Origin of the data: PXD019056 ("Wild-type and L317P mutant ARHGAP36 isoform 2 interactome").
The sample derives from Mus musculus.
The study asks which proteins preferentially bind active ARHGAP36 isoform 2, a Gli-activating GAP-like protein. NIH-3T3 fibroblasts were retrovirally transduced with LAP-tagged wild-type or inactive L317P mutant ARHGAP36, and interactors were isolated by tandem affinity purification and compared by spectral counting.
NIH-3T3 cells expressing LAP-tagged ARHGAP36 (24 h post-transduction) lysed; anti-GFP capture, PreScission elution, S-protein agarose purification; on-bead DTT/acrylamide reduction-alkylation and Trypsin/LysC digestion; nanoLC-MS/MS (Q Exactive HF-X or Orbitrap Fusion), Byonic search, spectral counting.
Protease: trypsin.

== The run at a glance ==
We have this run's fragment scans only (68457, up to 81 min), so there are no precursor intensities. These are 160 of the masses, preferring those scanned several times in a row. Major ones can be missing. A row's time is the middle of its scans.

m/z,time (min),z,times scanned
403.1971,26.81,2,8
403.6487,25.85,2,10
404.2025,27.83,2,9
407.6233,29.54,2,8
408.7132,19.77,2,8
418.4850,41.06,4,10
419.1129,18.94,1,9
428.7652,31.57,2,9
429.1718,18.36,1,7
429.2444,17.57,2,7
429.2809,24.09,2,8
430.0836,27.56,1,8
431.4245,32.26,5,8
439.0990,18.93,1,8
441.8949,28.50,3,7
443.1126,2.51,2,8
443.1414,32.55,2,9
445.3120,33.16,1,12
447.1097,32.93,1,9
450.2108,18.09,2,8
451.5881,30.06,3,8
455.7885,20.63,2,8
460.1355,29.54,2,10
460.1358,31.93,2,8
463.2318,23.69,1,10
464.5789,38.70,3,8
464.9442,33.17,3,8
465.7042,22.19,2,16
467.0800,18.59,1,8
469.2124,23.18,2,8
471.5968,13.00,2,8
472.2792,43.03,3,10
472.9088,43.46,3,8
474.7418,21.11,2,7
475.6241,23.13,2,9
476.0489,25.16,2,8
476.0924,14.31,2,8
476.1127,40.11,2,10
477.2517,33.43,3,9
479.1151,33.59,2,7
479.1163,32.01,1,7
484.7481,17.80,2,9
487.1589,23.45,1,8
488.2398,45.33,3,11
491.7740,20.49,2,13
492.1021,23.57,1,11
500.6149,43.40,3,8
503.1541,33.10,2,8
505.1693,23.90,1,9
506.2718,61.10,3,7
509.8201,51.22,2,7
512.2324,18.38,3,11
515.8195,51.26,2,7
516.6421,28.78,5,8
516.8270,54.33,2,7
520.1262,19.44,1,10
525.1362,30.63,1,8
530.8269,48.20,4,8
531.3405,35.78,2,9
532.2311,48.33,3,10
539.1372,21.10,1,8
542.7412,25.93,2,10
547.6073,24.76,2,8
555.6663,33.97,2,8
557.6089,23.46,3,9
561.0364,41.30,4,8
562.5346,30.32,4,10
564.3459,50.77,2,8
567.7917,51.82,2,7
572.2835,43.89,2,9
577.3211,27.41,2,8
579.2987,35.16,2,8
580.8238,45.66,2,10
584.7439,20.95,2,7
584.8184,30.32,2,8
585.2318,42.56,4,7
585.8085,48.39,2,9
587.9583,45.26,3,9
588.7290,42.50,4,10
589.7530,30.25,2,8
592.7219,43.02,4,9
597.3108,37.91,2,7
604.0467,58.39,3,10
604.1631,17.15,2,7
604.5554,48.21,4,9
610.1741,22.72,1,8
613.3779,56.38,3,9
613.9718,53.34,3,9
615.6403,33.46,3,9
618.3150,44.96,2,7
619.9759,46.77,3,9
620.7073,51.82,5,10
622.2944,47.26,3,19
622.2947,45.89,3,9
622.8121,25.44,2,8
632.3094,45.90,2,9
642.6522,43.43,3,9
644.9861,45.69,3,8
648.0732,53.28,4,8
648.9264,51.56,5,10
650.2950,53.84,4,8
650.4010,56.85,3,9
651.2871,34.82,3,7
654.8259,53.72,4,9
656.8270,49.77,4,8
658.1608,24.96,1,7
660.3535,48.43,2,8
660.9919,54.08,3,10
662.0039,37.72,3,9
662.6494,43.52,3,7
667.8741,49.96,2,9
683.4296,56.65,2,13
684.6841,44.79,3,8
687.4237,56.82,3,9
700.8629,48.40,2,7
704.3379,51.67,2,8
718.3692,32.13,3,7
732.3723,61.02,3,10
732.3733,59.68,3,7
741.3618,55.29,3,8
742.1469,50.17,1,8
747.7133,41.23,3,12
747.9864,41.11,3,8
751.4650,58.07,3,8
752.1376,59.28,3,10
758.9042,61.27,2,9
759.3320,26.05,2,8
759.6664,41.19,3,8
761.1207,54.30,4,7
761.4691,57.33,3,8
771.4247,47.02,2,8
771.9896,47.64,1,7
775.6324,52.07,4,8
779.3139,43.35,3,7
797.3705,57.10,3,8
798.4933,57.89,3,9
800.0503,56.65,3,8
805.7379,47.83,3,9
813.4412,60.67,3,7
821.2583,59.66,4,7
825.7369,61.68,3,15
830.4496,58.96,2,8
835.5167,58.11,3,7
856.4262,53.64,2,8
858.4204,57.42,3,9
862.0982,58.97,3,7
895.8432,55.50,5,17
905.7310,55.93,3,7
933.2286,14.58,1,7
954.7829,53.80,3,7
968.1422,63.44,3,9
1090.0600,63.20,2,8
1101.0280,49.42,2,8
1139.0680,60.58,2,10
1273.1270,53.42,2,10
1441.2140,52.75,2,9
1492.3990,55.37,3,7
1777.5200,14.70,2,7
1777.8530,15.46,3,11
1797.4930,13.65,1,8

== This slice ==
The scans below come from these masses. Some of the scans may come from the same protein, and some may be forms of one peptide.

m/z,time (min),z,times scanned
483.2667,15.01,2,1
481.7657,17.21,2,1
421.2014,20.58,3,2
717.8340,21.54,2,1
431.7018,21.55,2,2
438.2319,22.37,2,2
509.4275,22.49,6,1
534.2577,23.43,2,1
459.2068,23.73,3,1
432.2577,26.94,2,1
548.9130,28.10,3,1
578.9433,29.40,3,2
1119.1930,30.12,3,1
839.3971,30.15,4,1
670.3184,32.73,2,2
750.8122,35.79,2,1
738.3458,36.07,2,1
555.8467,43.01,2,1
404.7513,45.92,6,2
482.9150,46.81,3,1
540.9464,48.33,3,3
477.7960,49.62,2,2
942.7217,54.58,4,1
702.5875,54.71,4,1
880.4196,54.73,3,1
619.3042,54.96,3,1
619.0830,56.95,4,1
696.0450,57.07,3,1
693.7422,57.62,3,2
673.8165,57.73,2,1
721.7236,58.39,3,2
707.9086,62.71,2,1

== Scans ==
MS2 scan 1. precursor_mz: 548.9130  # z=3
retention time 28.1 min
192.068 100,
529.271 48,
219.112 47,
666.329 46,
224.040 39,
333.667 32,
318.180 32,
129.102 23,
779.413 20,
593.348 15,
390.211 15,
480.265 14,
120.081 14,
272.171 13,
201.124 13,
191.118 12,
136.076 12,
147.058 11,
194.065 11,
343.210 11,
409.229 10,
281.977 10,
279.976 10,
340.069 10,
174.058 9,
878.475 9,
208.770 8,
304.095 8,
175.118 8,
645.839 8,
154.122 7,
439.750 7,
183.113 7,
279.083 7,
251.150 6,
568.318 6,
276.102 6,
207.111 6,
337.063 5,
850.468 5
Labelled peaks: 593.348: y5 | 480.265: y4 | 272.171: y2 | 147.058: a1 | 409.229: y3 | 304.095: b2 | 175.118: y1 | 276.102: a2
Matches: {"C[Propionamide]EMEGC[Propionamide]GTVLAHPR": "very likely"}
Likely interfering peptide: FAVLHGEAPR (2+), giving 219.112: b2 | 318.180: b3 | 343.210: y3 | 529.271: y5 | 568.318: b5 | 666.329: y6 | 779.413: y7

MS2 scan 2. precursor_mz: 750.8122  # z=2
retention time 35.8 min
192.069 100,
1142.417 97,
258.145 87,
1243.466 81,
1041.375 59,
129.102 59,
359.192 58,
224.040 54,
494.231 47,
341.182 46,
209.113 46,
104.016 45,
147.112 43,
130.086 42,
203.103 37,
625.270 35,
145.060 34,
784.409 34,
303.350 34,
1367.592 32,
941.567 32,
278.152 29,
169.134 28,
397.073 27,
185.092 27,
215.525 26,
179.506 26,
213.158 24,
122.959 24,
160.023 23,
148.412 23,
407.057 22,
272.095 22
Labelled peaks: 1142.417: y10 | 258.145: b3 | 1243.466: y11 | 1041.375: y9 | 129.102: y1-H2O | 359.192: b4 | 494.231: y4 | 341.182: b4-H2O | 147.112: y1 | 130.086: y1-NH3 | 203.103: int TT | 625.270: y5 | 145.060: b2 | 278.152: y2 | 185.092: int TT-H2O
Matches: {"SGLTTDDDAMSEMK": "near certain"}

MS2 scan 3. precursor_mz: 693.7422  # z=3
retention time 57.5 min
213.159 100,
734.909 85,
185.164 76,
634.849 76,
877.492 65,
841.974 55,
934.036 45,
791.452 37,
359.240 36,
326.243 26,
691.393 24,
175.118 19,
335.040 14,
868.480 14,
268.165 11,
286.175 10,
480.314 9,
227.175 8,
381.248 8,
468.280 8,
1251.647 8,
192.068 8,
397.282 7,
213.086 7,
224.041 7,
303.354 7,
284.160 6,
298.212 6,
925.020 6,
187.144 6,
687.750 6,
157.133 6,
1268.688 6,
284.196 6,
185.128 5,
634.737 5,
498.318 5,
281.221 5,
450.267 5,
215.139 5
Labelled peaks: 213.159: b2 | 734.909: y13++ | 185.164: a2 | 634.849: y11++ | 877.492: y16++ | 841.974: y15++ | 934.036: y17++ | 791.452: y14++ | 359.240: y3 | 326.243: b3 | 691.393: y12++ | 175.118: y1 | 868.480: y16-H2O++ | 268.165: int LAT-H2O | 286.175: int LAT | 480.314: b5-H2O | 227.175: int LL | 397.282: b4 | 298.212: int LLA | 187.144: int TL-CO | 157.133: int LA-CO | 1268.688: y11 | 185.128: int LA | 215.139: int TL
Matches: {"VLLATLSIPITPERTDIAR": "near certain"}

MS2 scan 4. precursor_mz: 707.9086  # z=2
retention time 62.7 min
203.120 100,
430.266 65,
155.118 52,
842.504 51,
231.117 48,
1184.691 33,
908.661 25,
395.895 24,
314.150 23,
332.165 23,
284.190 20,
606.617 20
Labelled peaks: 203.120: a2 | 430.266: y4 | 842.504: y7 | 231.117: b2 | 1184.691: y10 | 314.150: b3-H2O | 332.165: b3
Matches: {"VMTLQWLISPVK": "very likely"}

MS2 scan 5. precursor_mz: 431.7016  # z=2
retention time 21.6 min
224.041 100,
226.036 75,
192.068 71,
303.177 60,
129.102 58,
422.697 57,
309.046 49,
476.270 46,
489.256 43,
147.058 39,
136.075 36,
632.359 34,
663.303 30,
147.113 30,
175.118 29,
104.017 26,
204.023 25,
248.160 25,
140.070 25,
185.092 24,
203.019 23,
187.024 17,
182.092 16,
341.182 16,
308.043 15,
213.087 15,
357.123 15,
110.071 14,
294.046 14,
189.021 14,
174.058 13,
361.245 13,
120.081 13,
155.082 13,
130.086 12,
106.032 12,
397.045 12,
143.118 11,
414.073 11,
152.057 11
Labelled peaks: 303.177: y3 | 422.697: precursor-H2O++ | 489.256: y4 | 663.303: y5 | 175.118: y1 | 182.092: b2-H2O | 357.123: b3-NH3
Matches: {"QAC[Propionamide]WGAR": "near certain"}

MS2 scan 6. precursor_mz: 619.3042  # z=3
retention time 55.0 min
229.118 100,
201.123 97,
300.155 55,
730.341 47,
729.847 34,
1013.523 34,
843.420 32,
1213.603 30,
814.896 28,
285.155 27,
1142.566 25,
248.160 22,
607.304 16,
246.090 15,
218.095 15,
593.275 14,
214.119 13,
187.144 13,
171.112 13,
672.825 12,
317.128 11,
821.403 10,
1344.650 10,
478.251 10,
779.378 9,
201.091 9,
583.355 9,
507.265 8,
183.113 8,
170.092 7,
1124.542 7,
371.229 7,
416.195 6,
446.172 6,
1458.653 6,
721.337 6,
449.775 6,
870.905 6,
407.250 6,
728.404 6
Labelled peaks: no ion series assigned
Matches: no reliable match
Seems to contain ions of: VEAVNMAEGIIHDTETK (3+), giving 229.118: b2 | 248.160: y2 | 300.155: b3 | 478.251: y4 | 593.275: y5 | 730.341: y6 | 843.420: y7 | 1013.523: y9 | 1142.566: y10 | 1213.603: y11 | 1344.650: y12

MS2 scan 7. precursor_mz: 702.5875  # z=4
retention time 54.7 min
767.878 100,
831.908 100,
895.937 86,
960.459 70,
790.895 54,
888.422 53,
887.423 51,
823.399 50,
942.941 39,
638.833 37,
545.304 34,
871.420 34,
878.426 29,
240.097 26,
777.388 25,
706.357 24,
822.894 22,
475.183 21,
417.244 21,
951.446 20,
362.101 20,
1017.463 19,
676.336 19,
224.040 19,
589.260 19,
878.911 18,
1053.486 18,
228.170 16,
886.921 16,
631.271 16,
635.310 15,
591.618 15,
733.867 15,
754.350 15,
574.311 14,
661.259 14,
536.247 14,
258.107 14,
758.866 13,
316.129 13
Labelled peaks: 767.878: y12++ | 831.908: y13++ | 895.937: y14++ | 960.459: y15++ | 888.422: b7 | 887.423: y14-NH3++ | 823.399: y13-NH3++ | 638.833: y10++ | 545.304: y4 | 878.426: y7 | 240.097: int EQ-H2O | 777.388: y6 | 822.894: y13-H2O++ | 475.183: int DMDL | 417.244: y3 | 951.446: y15-H2O++ | 362.101: int DMD | 1017.463: b8 | 676.336: y5 | 589.260: b5 | 1053.486: y16++ | 228.170: b2 | 886.921: y14-H2O++ | 574.311: y9++ | 258.107: int EQ | 758.866: y12-H2O++ | 316.129: int WE
Matches: {"VKDMDLWEQQEEERITTMQLER": "near certain"}

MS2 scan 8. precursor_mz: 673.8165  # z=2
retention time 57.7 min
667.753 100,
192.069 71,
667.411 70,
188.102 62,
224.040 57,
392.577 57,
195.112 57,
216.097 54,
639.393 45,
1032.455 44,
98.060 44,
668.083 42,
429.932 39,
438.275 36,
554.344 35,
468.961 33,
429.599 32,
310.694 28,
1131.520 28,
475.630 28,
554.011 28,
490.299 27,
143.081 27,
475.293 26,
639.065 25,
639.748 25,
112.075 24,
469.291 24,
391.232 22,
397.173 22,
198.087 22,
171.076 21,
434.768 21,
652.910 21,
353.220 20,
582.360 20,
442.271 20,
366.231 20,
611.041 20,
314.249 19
Labelled peaks: 188.102: a2 | 216.097: b2 | 1032.455: y8 | 1131.520: y9 | 391.232: y3 | 198.087: b2-H2O
Matches: {"NTVDSFYEMLK": "very likely"}

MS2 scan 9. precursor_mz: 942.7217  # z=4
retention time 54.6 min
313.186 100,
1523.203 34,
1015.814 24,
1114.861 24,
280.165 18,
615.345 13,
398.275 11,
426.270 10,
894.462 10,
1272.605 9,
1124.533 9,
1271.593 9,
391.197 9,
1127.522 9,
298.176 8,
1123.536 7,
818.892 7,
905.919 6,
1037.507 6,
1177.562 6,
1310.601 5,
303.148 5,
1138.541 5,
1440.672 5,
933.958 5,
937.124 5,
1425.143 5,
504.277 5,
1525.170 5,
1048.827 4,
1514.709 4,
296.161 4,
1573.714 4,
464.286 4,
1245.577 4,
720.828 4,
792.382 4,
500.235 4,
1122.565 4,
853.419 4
Labelled peaks: 313.186: b3 | 1523.203: y27++ | 1015.814: y27+++ | 1114.861: y30+++ | 280.165: int PTV-H2O | 398.275: a4 | 426.270: b4 | 894.462: y8 | 1127.522: y20++ | 298.176: int PTV | 818.892: y14++ | 905.919: y15++ | 303.148: int C[Propionamide]K | 1138.541: y10 | 1440.672: y12 | 1425.143: y25++ | 1048.827: y28+++ | 1514.709: y27-NH3++ | 296.161: b3-NH3 | 1245.577: y22++ | 720.828: y12++
Matches: {"IQALPTVPVTEEHVGSGLEC[Propionamide]PVC[Propionamide]KEDYALGESVR": "very likely"}

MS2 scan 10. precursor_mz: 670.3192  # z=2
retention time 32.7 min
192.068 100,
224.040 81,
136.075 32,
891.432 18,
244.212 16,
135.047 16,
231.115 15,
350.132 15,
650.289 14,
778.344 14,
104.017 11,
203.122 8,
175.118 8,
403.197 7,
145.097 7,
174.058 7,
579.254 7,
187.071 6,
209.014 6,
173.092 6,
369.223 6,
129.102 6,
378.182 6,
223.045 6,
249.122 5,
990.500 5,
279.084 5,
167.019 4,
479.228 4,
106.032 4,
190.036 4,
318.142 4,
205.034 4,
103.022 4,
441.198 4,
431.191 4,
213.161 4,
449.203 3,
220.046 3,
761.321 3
Labelled peaks: 136.075: immonium Y | 891.432: y7 | 350.132: b3 | 650.289: y5 | 778.344: y6 | 175.118: y1 | 579.254: y4 | 187.071: b2 | 990.500: y8 | 431.191: b4-H2O | 449.203: b4 | 761.321: y6-NH3
Matches: {"EGYVLQATC[Propionamide]ER": "near certain"}

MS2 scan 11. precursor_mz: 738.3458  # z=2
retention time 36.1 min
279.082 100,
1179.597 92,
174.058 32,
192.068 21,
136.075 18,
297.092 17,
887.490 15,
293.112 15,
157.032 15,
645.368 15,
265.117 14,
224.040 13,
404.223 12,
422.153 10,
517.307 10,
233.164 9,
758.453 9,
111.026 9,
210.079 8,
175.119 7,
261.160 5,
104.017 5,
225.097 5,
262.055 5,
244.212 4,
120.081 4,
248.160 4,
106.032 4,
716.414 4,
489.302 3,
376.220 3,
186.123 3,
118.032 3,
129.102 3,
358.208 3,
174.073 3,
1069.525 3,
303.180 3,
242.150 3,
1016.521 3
Labelled peaks: 174.058: b1 | 887.490: y7 | 645.368: y5 | 758.453: y6 | 175.119: y1
Matches: {"[Acetyl]-MDWNEILEDIR": "near certain"}

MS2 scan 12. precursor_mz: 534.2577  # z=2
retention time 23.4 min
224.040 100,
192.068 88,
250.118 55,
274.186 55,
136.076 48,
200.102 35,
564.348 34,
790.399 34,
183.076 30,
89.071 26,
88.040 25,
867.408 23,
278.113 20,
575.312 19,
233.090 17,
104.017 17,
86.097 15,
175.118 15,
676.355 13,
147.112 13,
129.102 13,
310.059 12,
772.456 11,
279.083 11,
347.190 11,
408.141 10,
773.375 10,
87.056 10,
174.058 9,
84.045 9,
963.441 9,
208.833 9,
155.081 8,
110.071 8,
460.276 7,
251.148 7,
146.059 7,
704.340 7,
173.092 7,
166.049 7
Labelled peaks: 250.118: a2 | 274.186: y2 | 136.076: immonium Y | 790.399: y7 | 88.040: immonium D | 278.113: b2 | 575.312: y5 | 175.118: y1 | 676.355: y6 | 773.375: y7-NH3 | 87.056: a1
Matches: {"NYNTSVDVR": "very likely"}

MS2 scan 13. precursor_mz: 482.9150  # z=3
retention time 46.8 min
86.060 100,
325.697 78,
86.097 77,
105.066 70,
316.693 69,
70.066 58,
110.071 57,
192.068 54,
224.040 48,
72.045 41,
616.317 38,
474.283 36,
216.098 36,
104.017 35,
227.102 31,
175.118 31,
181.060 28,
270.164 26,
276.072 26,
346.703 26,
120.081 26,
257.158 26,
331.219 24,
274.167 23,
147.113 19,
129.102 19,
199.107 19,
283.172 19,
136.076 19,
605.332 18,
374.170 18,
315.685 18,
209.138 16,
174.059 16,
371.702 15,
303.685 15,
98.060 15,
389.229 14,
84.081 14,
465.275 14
Labelled peaks: 86.097: immonium L/I | 70.066: immonium P | 616.317: y10++ | 216.098: b2 | 175.118: y1 | 120.081: immonium F | 331.219: y2 | 374.170: int PEF | 315.685: y5++
Matches: {"SQPEFLDAIDRR": "very likely"}

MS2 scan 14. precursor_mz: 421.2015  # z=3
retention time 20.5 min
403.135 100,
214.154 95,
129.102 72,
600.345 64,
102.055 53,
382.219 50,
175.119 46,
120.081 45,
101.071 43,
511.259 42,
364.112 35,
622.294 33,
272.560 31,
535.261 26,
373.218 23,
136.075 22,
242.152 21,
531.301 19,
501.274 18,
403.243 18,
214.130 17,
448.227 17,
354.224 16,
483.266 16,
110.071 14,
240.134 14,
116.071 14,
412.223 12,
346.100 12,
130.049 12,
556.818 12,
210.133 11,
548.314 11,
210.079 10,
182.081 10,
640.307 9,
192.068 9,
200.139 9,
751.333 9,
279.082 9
Labelled peaks: 102.055: immonium E | 382.219: b4 | 175.119: y1 | 511.259: b5 | 622.294: y5 | 535.261: y4 | 214.130: b2 | 448.227: y3 | 354.224: a4 | 483.266: a5 | 640.307: b6 | 751.333: y6
Matches: {"RGPAEESSSWR": "near certain"}

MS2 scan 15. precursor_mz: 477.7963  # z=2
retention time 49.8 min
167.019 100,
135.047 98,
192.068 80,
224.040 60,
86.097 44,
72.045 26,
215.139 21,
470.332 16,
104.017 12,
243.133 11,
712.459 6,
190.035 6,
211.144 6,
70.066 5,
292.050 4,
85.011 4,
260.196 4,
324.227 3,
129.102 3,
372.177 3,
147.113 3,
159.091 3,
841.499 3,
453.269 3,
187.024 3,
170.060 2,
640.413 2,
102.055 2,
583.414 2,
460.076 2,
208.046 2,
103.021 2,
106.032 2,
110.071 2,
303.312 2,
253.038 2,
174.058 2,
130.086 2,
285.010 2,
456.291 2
Labelled peaks: 86.097: immonium L/I | 215.139: a2 | 470.332: y4 | 243.133: b2 | 712.459: y6 | 70.066: immonium P | 260.196: y2 | 324.227: int IPL | 129.102: y1-H2O | 372.177: b3 | 147.113: y1 | 841.499: y7 | 453.269: int EIPL | 102.055: immonium E | 583.414: y5 | 130.086: y1-NH3
Matches: {"LEEIPLIK": "near certain"}

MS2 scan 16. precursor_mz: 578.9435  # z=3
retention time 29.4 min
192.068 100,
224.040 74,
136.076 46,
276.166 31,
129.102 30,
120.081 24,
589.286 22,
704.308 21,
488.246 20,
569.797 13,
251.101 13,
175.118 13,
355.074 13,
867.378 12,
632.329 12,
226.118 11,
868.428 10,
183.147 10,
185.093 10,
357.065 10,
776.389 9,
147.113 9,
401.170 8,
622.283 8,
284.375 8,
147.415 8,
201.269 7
Labelled peaks: 136.076: immonium Y | 276.166: y2 | 589.286: y5 | 704.308: y6 | 488.246: y4 | 175.118: y1 | 867.378: y7 | 868.428: b8
Matches: {"EKPSTDPLYDTPDTR": "very likely"}

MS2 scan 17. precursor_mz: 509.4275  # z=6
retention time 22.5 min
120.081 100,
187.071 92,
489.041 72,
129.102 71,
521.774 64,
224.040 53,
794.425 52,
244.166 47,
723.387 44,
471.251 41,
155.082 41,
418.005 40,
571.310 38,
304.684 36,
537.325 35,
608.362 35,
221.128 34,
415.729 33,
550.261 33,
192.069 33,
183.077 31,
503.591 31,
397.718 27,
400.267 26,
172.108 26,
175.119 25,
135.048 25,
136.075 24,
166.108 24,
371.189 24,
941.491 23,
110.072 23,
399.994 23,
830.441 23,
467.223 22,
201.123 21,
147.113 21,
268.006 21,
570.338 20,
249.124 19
Labelled peaks: no ion series assigned
Matches: no reliable match

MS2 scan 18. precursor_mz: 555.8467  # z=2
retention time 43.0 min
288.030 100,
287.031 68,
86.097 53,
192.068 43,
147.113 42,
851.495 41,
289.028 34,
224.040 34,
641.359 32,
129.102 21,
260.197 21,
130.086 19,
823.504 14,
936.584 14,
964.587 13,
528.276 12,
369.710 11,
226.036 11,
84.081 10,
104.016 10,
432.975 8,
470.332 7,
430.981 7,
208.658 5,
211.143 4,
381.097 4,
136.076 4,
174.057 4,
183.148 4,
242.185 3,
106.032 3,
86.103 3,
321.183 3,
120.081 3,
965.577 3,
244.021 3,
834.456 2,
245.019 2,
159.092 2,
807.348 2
Against scan 15, this peptide measures about 156.10 Da heavier. Recurring here: scan 15's y1, y2 and y4. Shifted by that mass: that scan's b3 to 528.276 (b4 here).
Labelled peaks: 86.097: immonium L/I | 147.113: y1 | 851.495: b7 | 641.359: b5 | 129.102: y1-H2O | 260.197: y2 | 130.086: y1-NH3 | 823.504: a7 | 936.584: a8 | 964.587: b8 | 528.276: b4 | 369.710: b6++ | 84.081: immonium K-NH3 | 470.332: y4 | 211.143: int IP | 183.148: int IP-CO | 242.185: y2-H2O | 321.183: b5++
Matches: {"RLEEIPLIK": "near certain"}

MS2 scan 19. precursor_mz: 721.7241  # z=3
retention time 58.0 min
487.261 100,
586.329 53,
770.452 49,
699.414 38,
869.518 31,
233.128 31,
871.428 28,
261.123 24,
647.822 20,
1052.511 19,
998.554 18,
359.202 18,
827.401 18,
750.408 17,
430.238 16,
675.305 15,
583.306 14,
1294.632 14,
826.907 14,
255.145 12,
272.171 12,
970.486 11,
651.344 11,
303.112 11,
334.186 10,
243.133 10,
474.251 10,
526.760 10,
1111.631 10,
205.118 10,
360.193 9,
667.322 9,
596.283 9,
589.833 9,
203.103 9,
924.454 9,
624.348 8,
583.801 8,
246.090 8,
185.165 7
Labelled peaks: 487.261: y5 | 586.329: y6 | 770.452: y8 | 699.414: y7 | 869.518: y9 | 647.822: b11++ | 1052.511: b9 | 998.554: y10 | 359.202: y3 | 750.408: b7 | 430.238: y4 | 583.306: b10++ | 1294.632: b11 | 255.145: y2-NH3 | 272.171: y2 | 651.344: b6 | 303.112: int C[Propionamide]Q | 243.133: int LE | 526.760: b9++ | 1111.631: y11 | 924.454: b8
Matches: {"LLHTADVC[Propionamide]QLEVALVGASPR": "near certain"}

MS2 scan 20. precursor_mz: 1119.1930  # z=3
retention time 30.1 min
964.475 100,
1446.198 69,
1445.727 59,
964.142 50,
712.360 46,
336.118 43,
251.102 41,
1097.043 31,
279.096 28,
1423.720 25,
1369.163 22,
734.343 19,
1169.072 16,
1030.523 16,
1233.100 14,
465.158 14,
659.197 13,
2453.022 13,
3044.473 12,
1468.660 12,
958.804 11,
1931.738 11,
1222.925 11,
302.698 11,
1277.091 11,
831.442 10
Labelled peaks: 1445.727: y29++ | 712.360: y13++ | 336.118: b3 | 251.102: a2 | 1097.043: y20++ | 279.096: b2 | 1423.720: y13 | 1169.072: y22++ | 1030.523: y9 | 1233.100: y24++ | 465.158: b4 | 831.442: y7
Matches: {"DYGEPGPSSGAGSPYGRPAQPPQAQAQTAQQQK at M+1": "very likely"}

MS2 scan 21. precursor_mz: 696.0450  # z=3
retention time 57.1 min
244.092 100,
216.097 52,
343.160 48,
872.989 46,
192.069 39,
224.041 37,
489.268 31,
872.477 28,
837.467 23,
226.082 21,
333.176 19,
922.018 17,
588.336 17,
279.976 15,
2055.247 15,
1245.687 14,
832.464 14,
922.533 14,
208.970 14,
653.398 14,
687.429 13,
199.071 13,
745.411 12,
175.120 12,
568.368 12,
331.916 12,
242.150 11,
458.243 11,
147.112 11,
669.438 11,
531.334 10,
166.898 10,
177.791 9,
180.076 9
Labelled peaks: 244.092: b2 | 216.097: a2 | 343.160: b3 | 489.268: y5 | 872.477: y18++ | 226.082: b2-H2O | 333.176: y3 | 922.018: y19++ | 588.336: y6 | 1245.687: y12 | 832.464: y8 | 242.150: int VAA | 147.112: y1
Matches: {"NEVAALTAAGKEVMIVGVGEK": "very likely"}

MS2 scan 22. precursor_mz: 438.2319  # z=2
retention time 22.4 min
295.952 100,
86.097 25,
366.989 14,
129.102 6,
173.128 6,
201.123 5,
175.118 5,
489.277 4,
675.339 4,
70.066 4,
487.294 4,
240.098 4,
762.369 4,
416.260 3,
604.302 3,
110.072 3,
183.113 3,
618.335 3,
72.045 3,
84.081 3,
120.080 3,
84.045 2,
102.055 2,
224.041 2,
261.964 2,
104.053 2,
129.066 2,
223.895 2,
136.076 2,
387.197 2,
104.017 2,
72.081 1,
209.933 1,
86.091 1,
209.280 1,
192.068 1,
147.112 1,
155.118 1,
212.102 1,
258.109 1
Labelled peaks: 86.097: immonium L/I | 173.128: a2 | 201.123: b2 | 175.118: y1 | 489.277: y5 | 675.339: y7 | 762.369: y8 | 604.302: y6 | 183.113: b2-H2O
Matches: {"LSADGSLGR": "near certain"}

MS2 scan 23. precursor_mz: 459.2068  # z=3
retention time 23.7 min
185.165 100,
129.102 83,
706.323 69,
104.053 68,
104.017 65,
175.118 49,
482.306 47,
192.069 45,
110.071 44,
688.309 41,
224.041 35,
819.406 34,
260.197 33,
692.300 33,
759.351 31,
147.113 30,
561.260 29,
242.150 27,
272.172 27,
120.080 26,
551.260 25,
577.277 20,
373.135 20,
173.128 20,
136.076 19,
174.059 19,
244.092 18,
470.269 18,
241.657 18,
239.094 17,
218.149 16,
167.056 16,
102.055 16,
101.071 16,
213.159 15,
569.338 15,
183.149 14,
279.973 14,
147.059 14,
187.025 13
Labelled peaks: 104.053: immonium M | 175.118: y1 | 110.071: immonium H | 688.309: b6 | 759.351: y7 | 551.260: y5 | 373.135: int DQE | 102.055: immonium E | 101.071: immonium Q
Matches: {"MDQELAHTSMGR": "very likely"}

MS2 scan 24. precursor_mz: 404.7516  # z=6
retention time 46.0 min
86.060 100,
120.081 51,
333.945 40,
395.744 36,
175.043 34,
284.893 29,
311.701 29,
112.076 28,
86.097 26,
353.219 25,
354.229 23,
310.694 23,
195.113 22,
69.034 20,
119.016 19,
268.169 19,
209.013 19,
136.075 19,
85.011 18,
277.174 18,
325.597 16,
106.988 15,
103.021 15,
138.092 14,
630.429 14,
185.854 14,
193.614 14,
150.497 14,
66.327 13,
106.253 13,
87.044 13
Labelled peaks: no ion series assigned
Matches: unassigned

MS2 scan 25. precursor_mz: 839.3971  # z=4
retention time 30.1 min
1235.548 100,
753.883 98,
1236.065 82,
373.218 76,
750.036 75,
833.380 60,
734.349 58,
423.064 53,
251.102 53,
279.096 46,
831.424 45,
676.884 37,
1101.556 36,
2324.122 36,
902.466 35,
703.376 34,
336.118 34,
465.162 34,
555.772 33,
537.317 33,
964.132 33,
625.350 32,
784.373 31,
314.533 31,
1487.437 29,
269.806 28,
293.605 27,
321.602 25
Labelled peaks: 251.102: a2 | 279.096: b2 | 831.424: y7 | 1101.556: y10 | 902.466: y8 | 703.376: y6 | 336.118: b3 | 465.162: b4 | 964.132: y29+++
Matches: {"DYGEPGPSSGAGSPYGRPAQPPQAQAQTAQQQK": "toss-up"}

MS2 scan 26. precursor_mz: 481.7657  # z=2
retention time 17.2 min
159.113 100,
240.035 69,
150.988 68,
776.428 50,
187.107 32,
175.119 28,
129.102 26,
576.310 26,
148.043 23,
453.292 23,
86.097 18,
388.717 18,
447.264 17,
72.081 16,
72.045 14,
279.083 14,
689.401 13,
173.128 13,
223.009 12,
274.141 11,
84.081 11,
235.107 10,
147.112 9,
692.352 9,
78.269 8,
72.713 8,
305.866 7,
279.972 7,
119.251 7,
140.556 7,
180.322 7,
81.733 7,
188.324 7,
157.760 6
Labelled peaks: 159.113: a2 | 776.428: y7 | 187.107: b2 | 175.119: y1 | 576.310: y5 | 86.097: immonium L/I | 388.717: y7++ | 447.264: y4 | 72.081: immonium V | 689.401: y6 | 274.141: b3 | 84.081: immonium K-NH3
Matches: {"SVSLEGSKR": "near certain"}

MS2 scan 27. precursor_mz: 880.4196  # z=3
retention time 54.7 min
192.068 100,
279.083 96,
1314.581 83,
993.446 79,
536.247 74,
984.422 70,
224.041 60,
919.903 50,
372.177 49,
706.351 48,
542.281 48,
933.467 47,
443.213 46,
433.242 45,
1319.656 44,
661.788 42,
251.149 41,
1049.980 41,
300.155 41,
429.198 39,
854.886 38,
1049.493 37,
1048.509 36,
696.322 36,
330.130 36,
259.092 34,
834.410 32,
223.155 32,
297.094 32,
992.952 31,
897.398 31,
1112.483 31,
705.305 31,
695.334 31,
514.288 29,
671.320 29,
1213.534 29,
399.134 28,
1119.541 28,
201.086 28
Labelled peaks: 1314.581: y13 | 984.422: y9 | 372.177: int EEL | 542.281: b5 | 443.213: int AEEL | 433.242: y4 | 300.155: b3 | 429.198: b4 | 1049.493: y20++ | 330.130: int AEE | 992.952: y19++ | 897.398: y8 | 1112.483: y11 | 695.334: y6 | 514.288: a5 | 1213.534: y12
Matches: {"VAEELIFGTDHITTGASSDFDNATK": "very likely"}

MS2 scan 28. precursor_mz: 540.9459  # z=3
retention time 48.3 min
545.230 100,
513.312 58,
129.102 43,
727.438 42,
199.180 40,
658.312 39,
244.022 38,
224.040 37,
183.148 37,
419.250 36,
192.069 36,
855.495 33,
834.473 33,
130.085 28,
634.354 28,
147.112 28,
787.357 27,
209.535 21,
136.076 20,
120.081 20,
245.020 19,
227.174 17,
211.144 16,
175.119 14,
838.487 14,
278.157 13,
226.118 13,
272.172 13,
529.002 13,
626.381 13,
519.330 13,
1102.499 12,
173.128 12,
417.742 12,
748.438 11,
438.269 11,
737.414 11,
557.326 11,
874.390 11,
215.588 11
Labelled peaks: 545.230: b5 | 129.102: y1-H2O | 658.312: b6 | 834.473: y7 | 130.085: y1-NH3 | 634.354: y5 | 147.112: y1 | 787.357: b7 | 278.157: y2 | 519.330: y4 | 1102.499: b10 | 417.742: y7++ | 874.390: b8
Matches: {"DRGTDLESLDKLMK": "near certain"}

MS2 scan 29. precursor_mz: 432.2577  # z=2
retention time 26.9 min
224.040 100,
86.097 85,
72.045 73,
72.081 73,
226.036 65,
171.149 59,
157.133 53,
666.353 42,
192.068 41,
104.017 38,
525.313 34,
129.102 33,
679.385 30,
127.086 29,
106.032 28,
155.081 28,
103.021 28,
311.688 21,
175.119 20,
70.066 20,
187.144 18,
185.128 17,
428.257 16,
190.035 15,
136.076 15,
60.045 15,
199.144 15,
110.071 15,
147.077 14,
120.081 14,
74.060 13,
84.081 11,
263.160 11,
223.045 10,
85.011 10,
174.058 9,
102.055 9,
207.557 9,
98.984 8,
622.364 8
Labelled peaks: 86.097: immonium L/I | 72.081: immonium V | 157.133: a2 | 525.313: y5 | 679.385: y7 | 311.688: y6++ | 175.119: y1 | 70.066: immonium P | 185.128: b2 | 428.257: y4 | 263.160: y5++ | 622.364: y6
Matches: {"ALGPPPGVR": "near certain"}

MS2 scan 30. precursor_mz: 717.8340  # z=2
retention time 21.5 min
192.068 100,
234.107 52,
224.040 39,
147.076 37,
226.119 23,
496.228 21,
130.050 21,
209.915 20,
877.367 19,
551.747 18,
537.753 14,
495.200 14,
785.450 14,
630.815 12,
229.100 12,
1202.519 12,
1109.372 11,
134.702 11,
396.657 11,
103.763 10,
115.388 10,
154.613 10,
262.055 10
Labelled peaks: 234.107: y2 | 147.076: y1 | 130.050: y1-NH3 | 877.367: b8 | 551.747: b10++
Matches: {"LPDNADHNPQVSQ": "very likely"}

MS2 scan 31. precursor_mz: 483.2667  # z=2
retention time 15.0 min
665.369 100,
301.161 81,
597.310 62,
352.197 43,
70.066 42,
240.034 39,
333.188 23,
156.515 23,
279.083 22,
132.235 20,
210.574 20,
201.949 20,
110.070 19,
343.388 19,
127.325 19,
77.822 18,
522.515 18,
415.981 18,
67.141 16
Labelled peaks: 665.369: y6 | 301.161: b3 | 597.310: b6 | 352.197: y3-NH3 | 70.066: immonium P | 333.188: y6++
Matches: {"SGRPAQPPR": "very likely"}

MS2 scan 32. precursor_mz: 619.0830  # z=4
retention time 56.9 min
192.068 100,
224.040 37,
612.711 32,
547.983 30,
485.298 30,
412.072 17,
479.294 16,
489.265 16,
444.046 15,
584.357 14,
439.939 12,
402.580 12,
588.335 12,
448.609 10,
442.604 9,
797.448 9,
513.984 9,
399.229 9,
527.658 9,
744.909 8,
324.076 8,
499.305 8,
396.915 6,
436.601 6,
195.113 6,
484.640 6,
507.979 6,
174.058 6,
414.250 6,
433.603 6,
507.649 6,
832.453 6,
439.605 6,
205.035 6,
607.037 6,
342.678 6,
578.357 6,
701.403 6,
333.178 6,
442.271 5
Compared with scan 21, the neutral mass is about 387.19 Da heavier. Recurring here: that scan's y3, y5, y6 and y8.
Labelled peaks: 489.265: y5 | 588.335: y6 | 744.909: y15++ | 832.453: y8 | 333.178: y3
Matches: {"QMKNEVAALTAAGKEVMIVGVGEK": "toss-up"}

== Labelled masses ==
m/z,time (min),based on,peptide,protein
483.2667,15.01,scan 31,SGRPAQPPR,Glmp
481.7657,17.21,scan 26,SVSLEGSKR,Hjurp
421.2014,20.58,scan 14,RGPAEESSSWR,Eif3a
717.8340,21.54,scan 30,LPDNADHNPQVSQ,Ecd
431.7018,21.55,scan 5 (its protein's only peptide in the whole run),QAC[Propionamide]WGAR,Coa6 (rests on one peptide)
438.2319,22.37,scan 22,LSADGSLGR,Rin1
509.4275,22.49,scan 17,unknown,-
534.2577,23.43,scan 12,NYNTSVDVR,Pdzrn3
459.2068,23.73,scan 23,MDQELAHTSMGR,Ecd
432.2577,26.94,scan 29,ALGPPPGVR,Fosl1
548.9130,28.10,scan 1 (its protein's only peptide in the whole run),C[Propionamide]EMEGC[Propionamide]GTVLAHPR,Zfp91 (rests on one peptide)
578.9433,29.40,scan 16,EKPSTDPLYDTPDTR,Rin1
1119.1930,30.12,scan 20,DYGEPGPSSGAGSPYGRPAQPPQAQAQTAQQQK at M+1,Fosl1
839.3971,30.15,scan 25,DYGEPGPSSGAGSPYGRPAQPPQAQAQTAQQQK (uncertain),"Fosl1, if the peptide is right"
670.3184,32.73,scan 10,EGYVLQATC[Propionamide]ER,Mprip
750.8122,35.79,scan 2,SGLTTDDDAMSEMK,Pdzrn3
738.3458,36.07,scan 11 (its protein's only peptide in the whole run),[Acetyl]-MDWNEILEDIR,Apol10a (rests on one peptide)
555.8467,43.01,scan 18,RLEEIPLIK,Eif3a
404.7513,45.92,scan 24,unknown,-
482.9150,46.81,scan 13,SQPEFLDAIDRR,Atf6b
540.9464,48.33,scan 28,DRGTDLESLDKLMK,Yme1l1
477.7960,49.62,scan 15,LEEIPLIK,Eif3a
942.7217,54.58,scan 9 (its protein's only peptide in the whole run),IQALPTVPVTEEHVGSGLEC[Propionamide]PVC[Propionamide]KEDYALGESVR,Rnf126 (rests on one peptide)
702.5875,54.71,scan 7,VKDMDLWEQQEEERITTMQLER,Eif3a
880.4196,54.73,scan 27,VAEELIFGTDHITTGASSDFDNATK,Yme1l1
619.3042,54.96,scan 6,unknown,-
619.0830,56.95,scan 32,QMKNEVAALTAAGKEVMIVGVGEK (uncertain),"Atp5f1c, if the peptide is right"
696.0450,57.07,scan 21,NEVAALTAAGKEVMIVGVGEK,Atp5f1c
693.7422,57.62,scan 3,VLLATLSIPITPERTDIAR,Eif3a
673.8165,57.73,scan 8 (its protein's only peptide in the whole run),NTVDSFYEMLK,Itprip (rests on one peptide)
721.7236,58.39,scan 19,LLHTADVC[Propionamide]QLEVALVGASPR,Glmp
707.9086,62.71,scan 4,VMTLQWLISPVK,Hjurp

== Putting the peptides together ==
- Scans 2 and 12: 2 peptides of E3 ubiquitin-protein ligase PDZRN3 (Pdzrn3, Q69ZS0). These scans cover residues 729-737 and 952-965 of its 1063 residues.
- Scans 3, 7, 14, 15 and 18: 5 peptides of Eukaryotic translation initiation factor 3 subunit A (Eif3a, P23116). These scans cover residues 322-340, 703-711, 719-740 and 1211-1221 of its 1344 residues.
- Scans 4 and 26: 2 peptides of Holliday junction recognition protein (Hjurp, Q6PG16). These scans cover residues 342-350 and 380-391 of its 667 residues.
- Scans 16 and 22: 2 peptides of Ras and Rab interactor 1 (Rin1, Q921Q7). These scans cover residues 27-41 and 445-453 of its 763 residues.
- Scans 19 and 31: 2 peptides of Glycosylated lysosomal membrane protein (Glmp, Q9JHJ3). These scans cover residues 198-226 of its 404 residues.
- Scans 20 and 29: 2 peptides of Fos-related antigen 1 (Fosl1, P48755). These scans cover residues 4-36 and 85-93 of its 273 residues. Scan 25 may belong here too.
- Scans 23 and 30: 2 peptides of Protein ecdysoneless homolog (Ecd, Q9CS74). These scans cover residues 547-558 and 629-641 of its 641 residues.
- Scans 27 and 28: 2 peptides of ATP-dependent zinc metalloprotease YME1L1 (Yme1l1, O88967). These scans cover residues 185-198 and 601-625 of its 715 residues.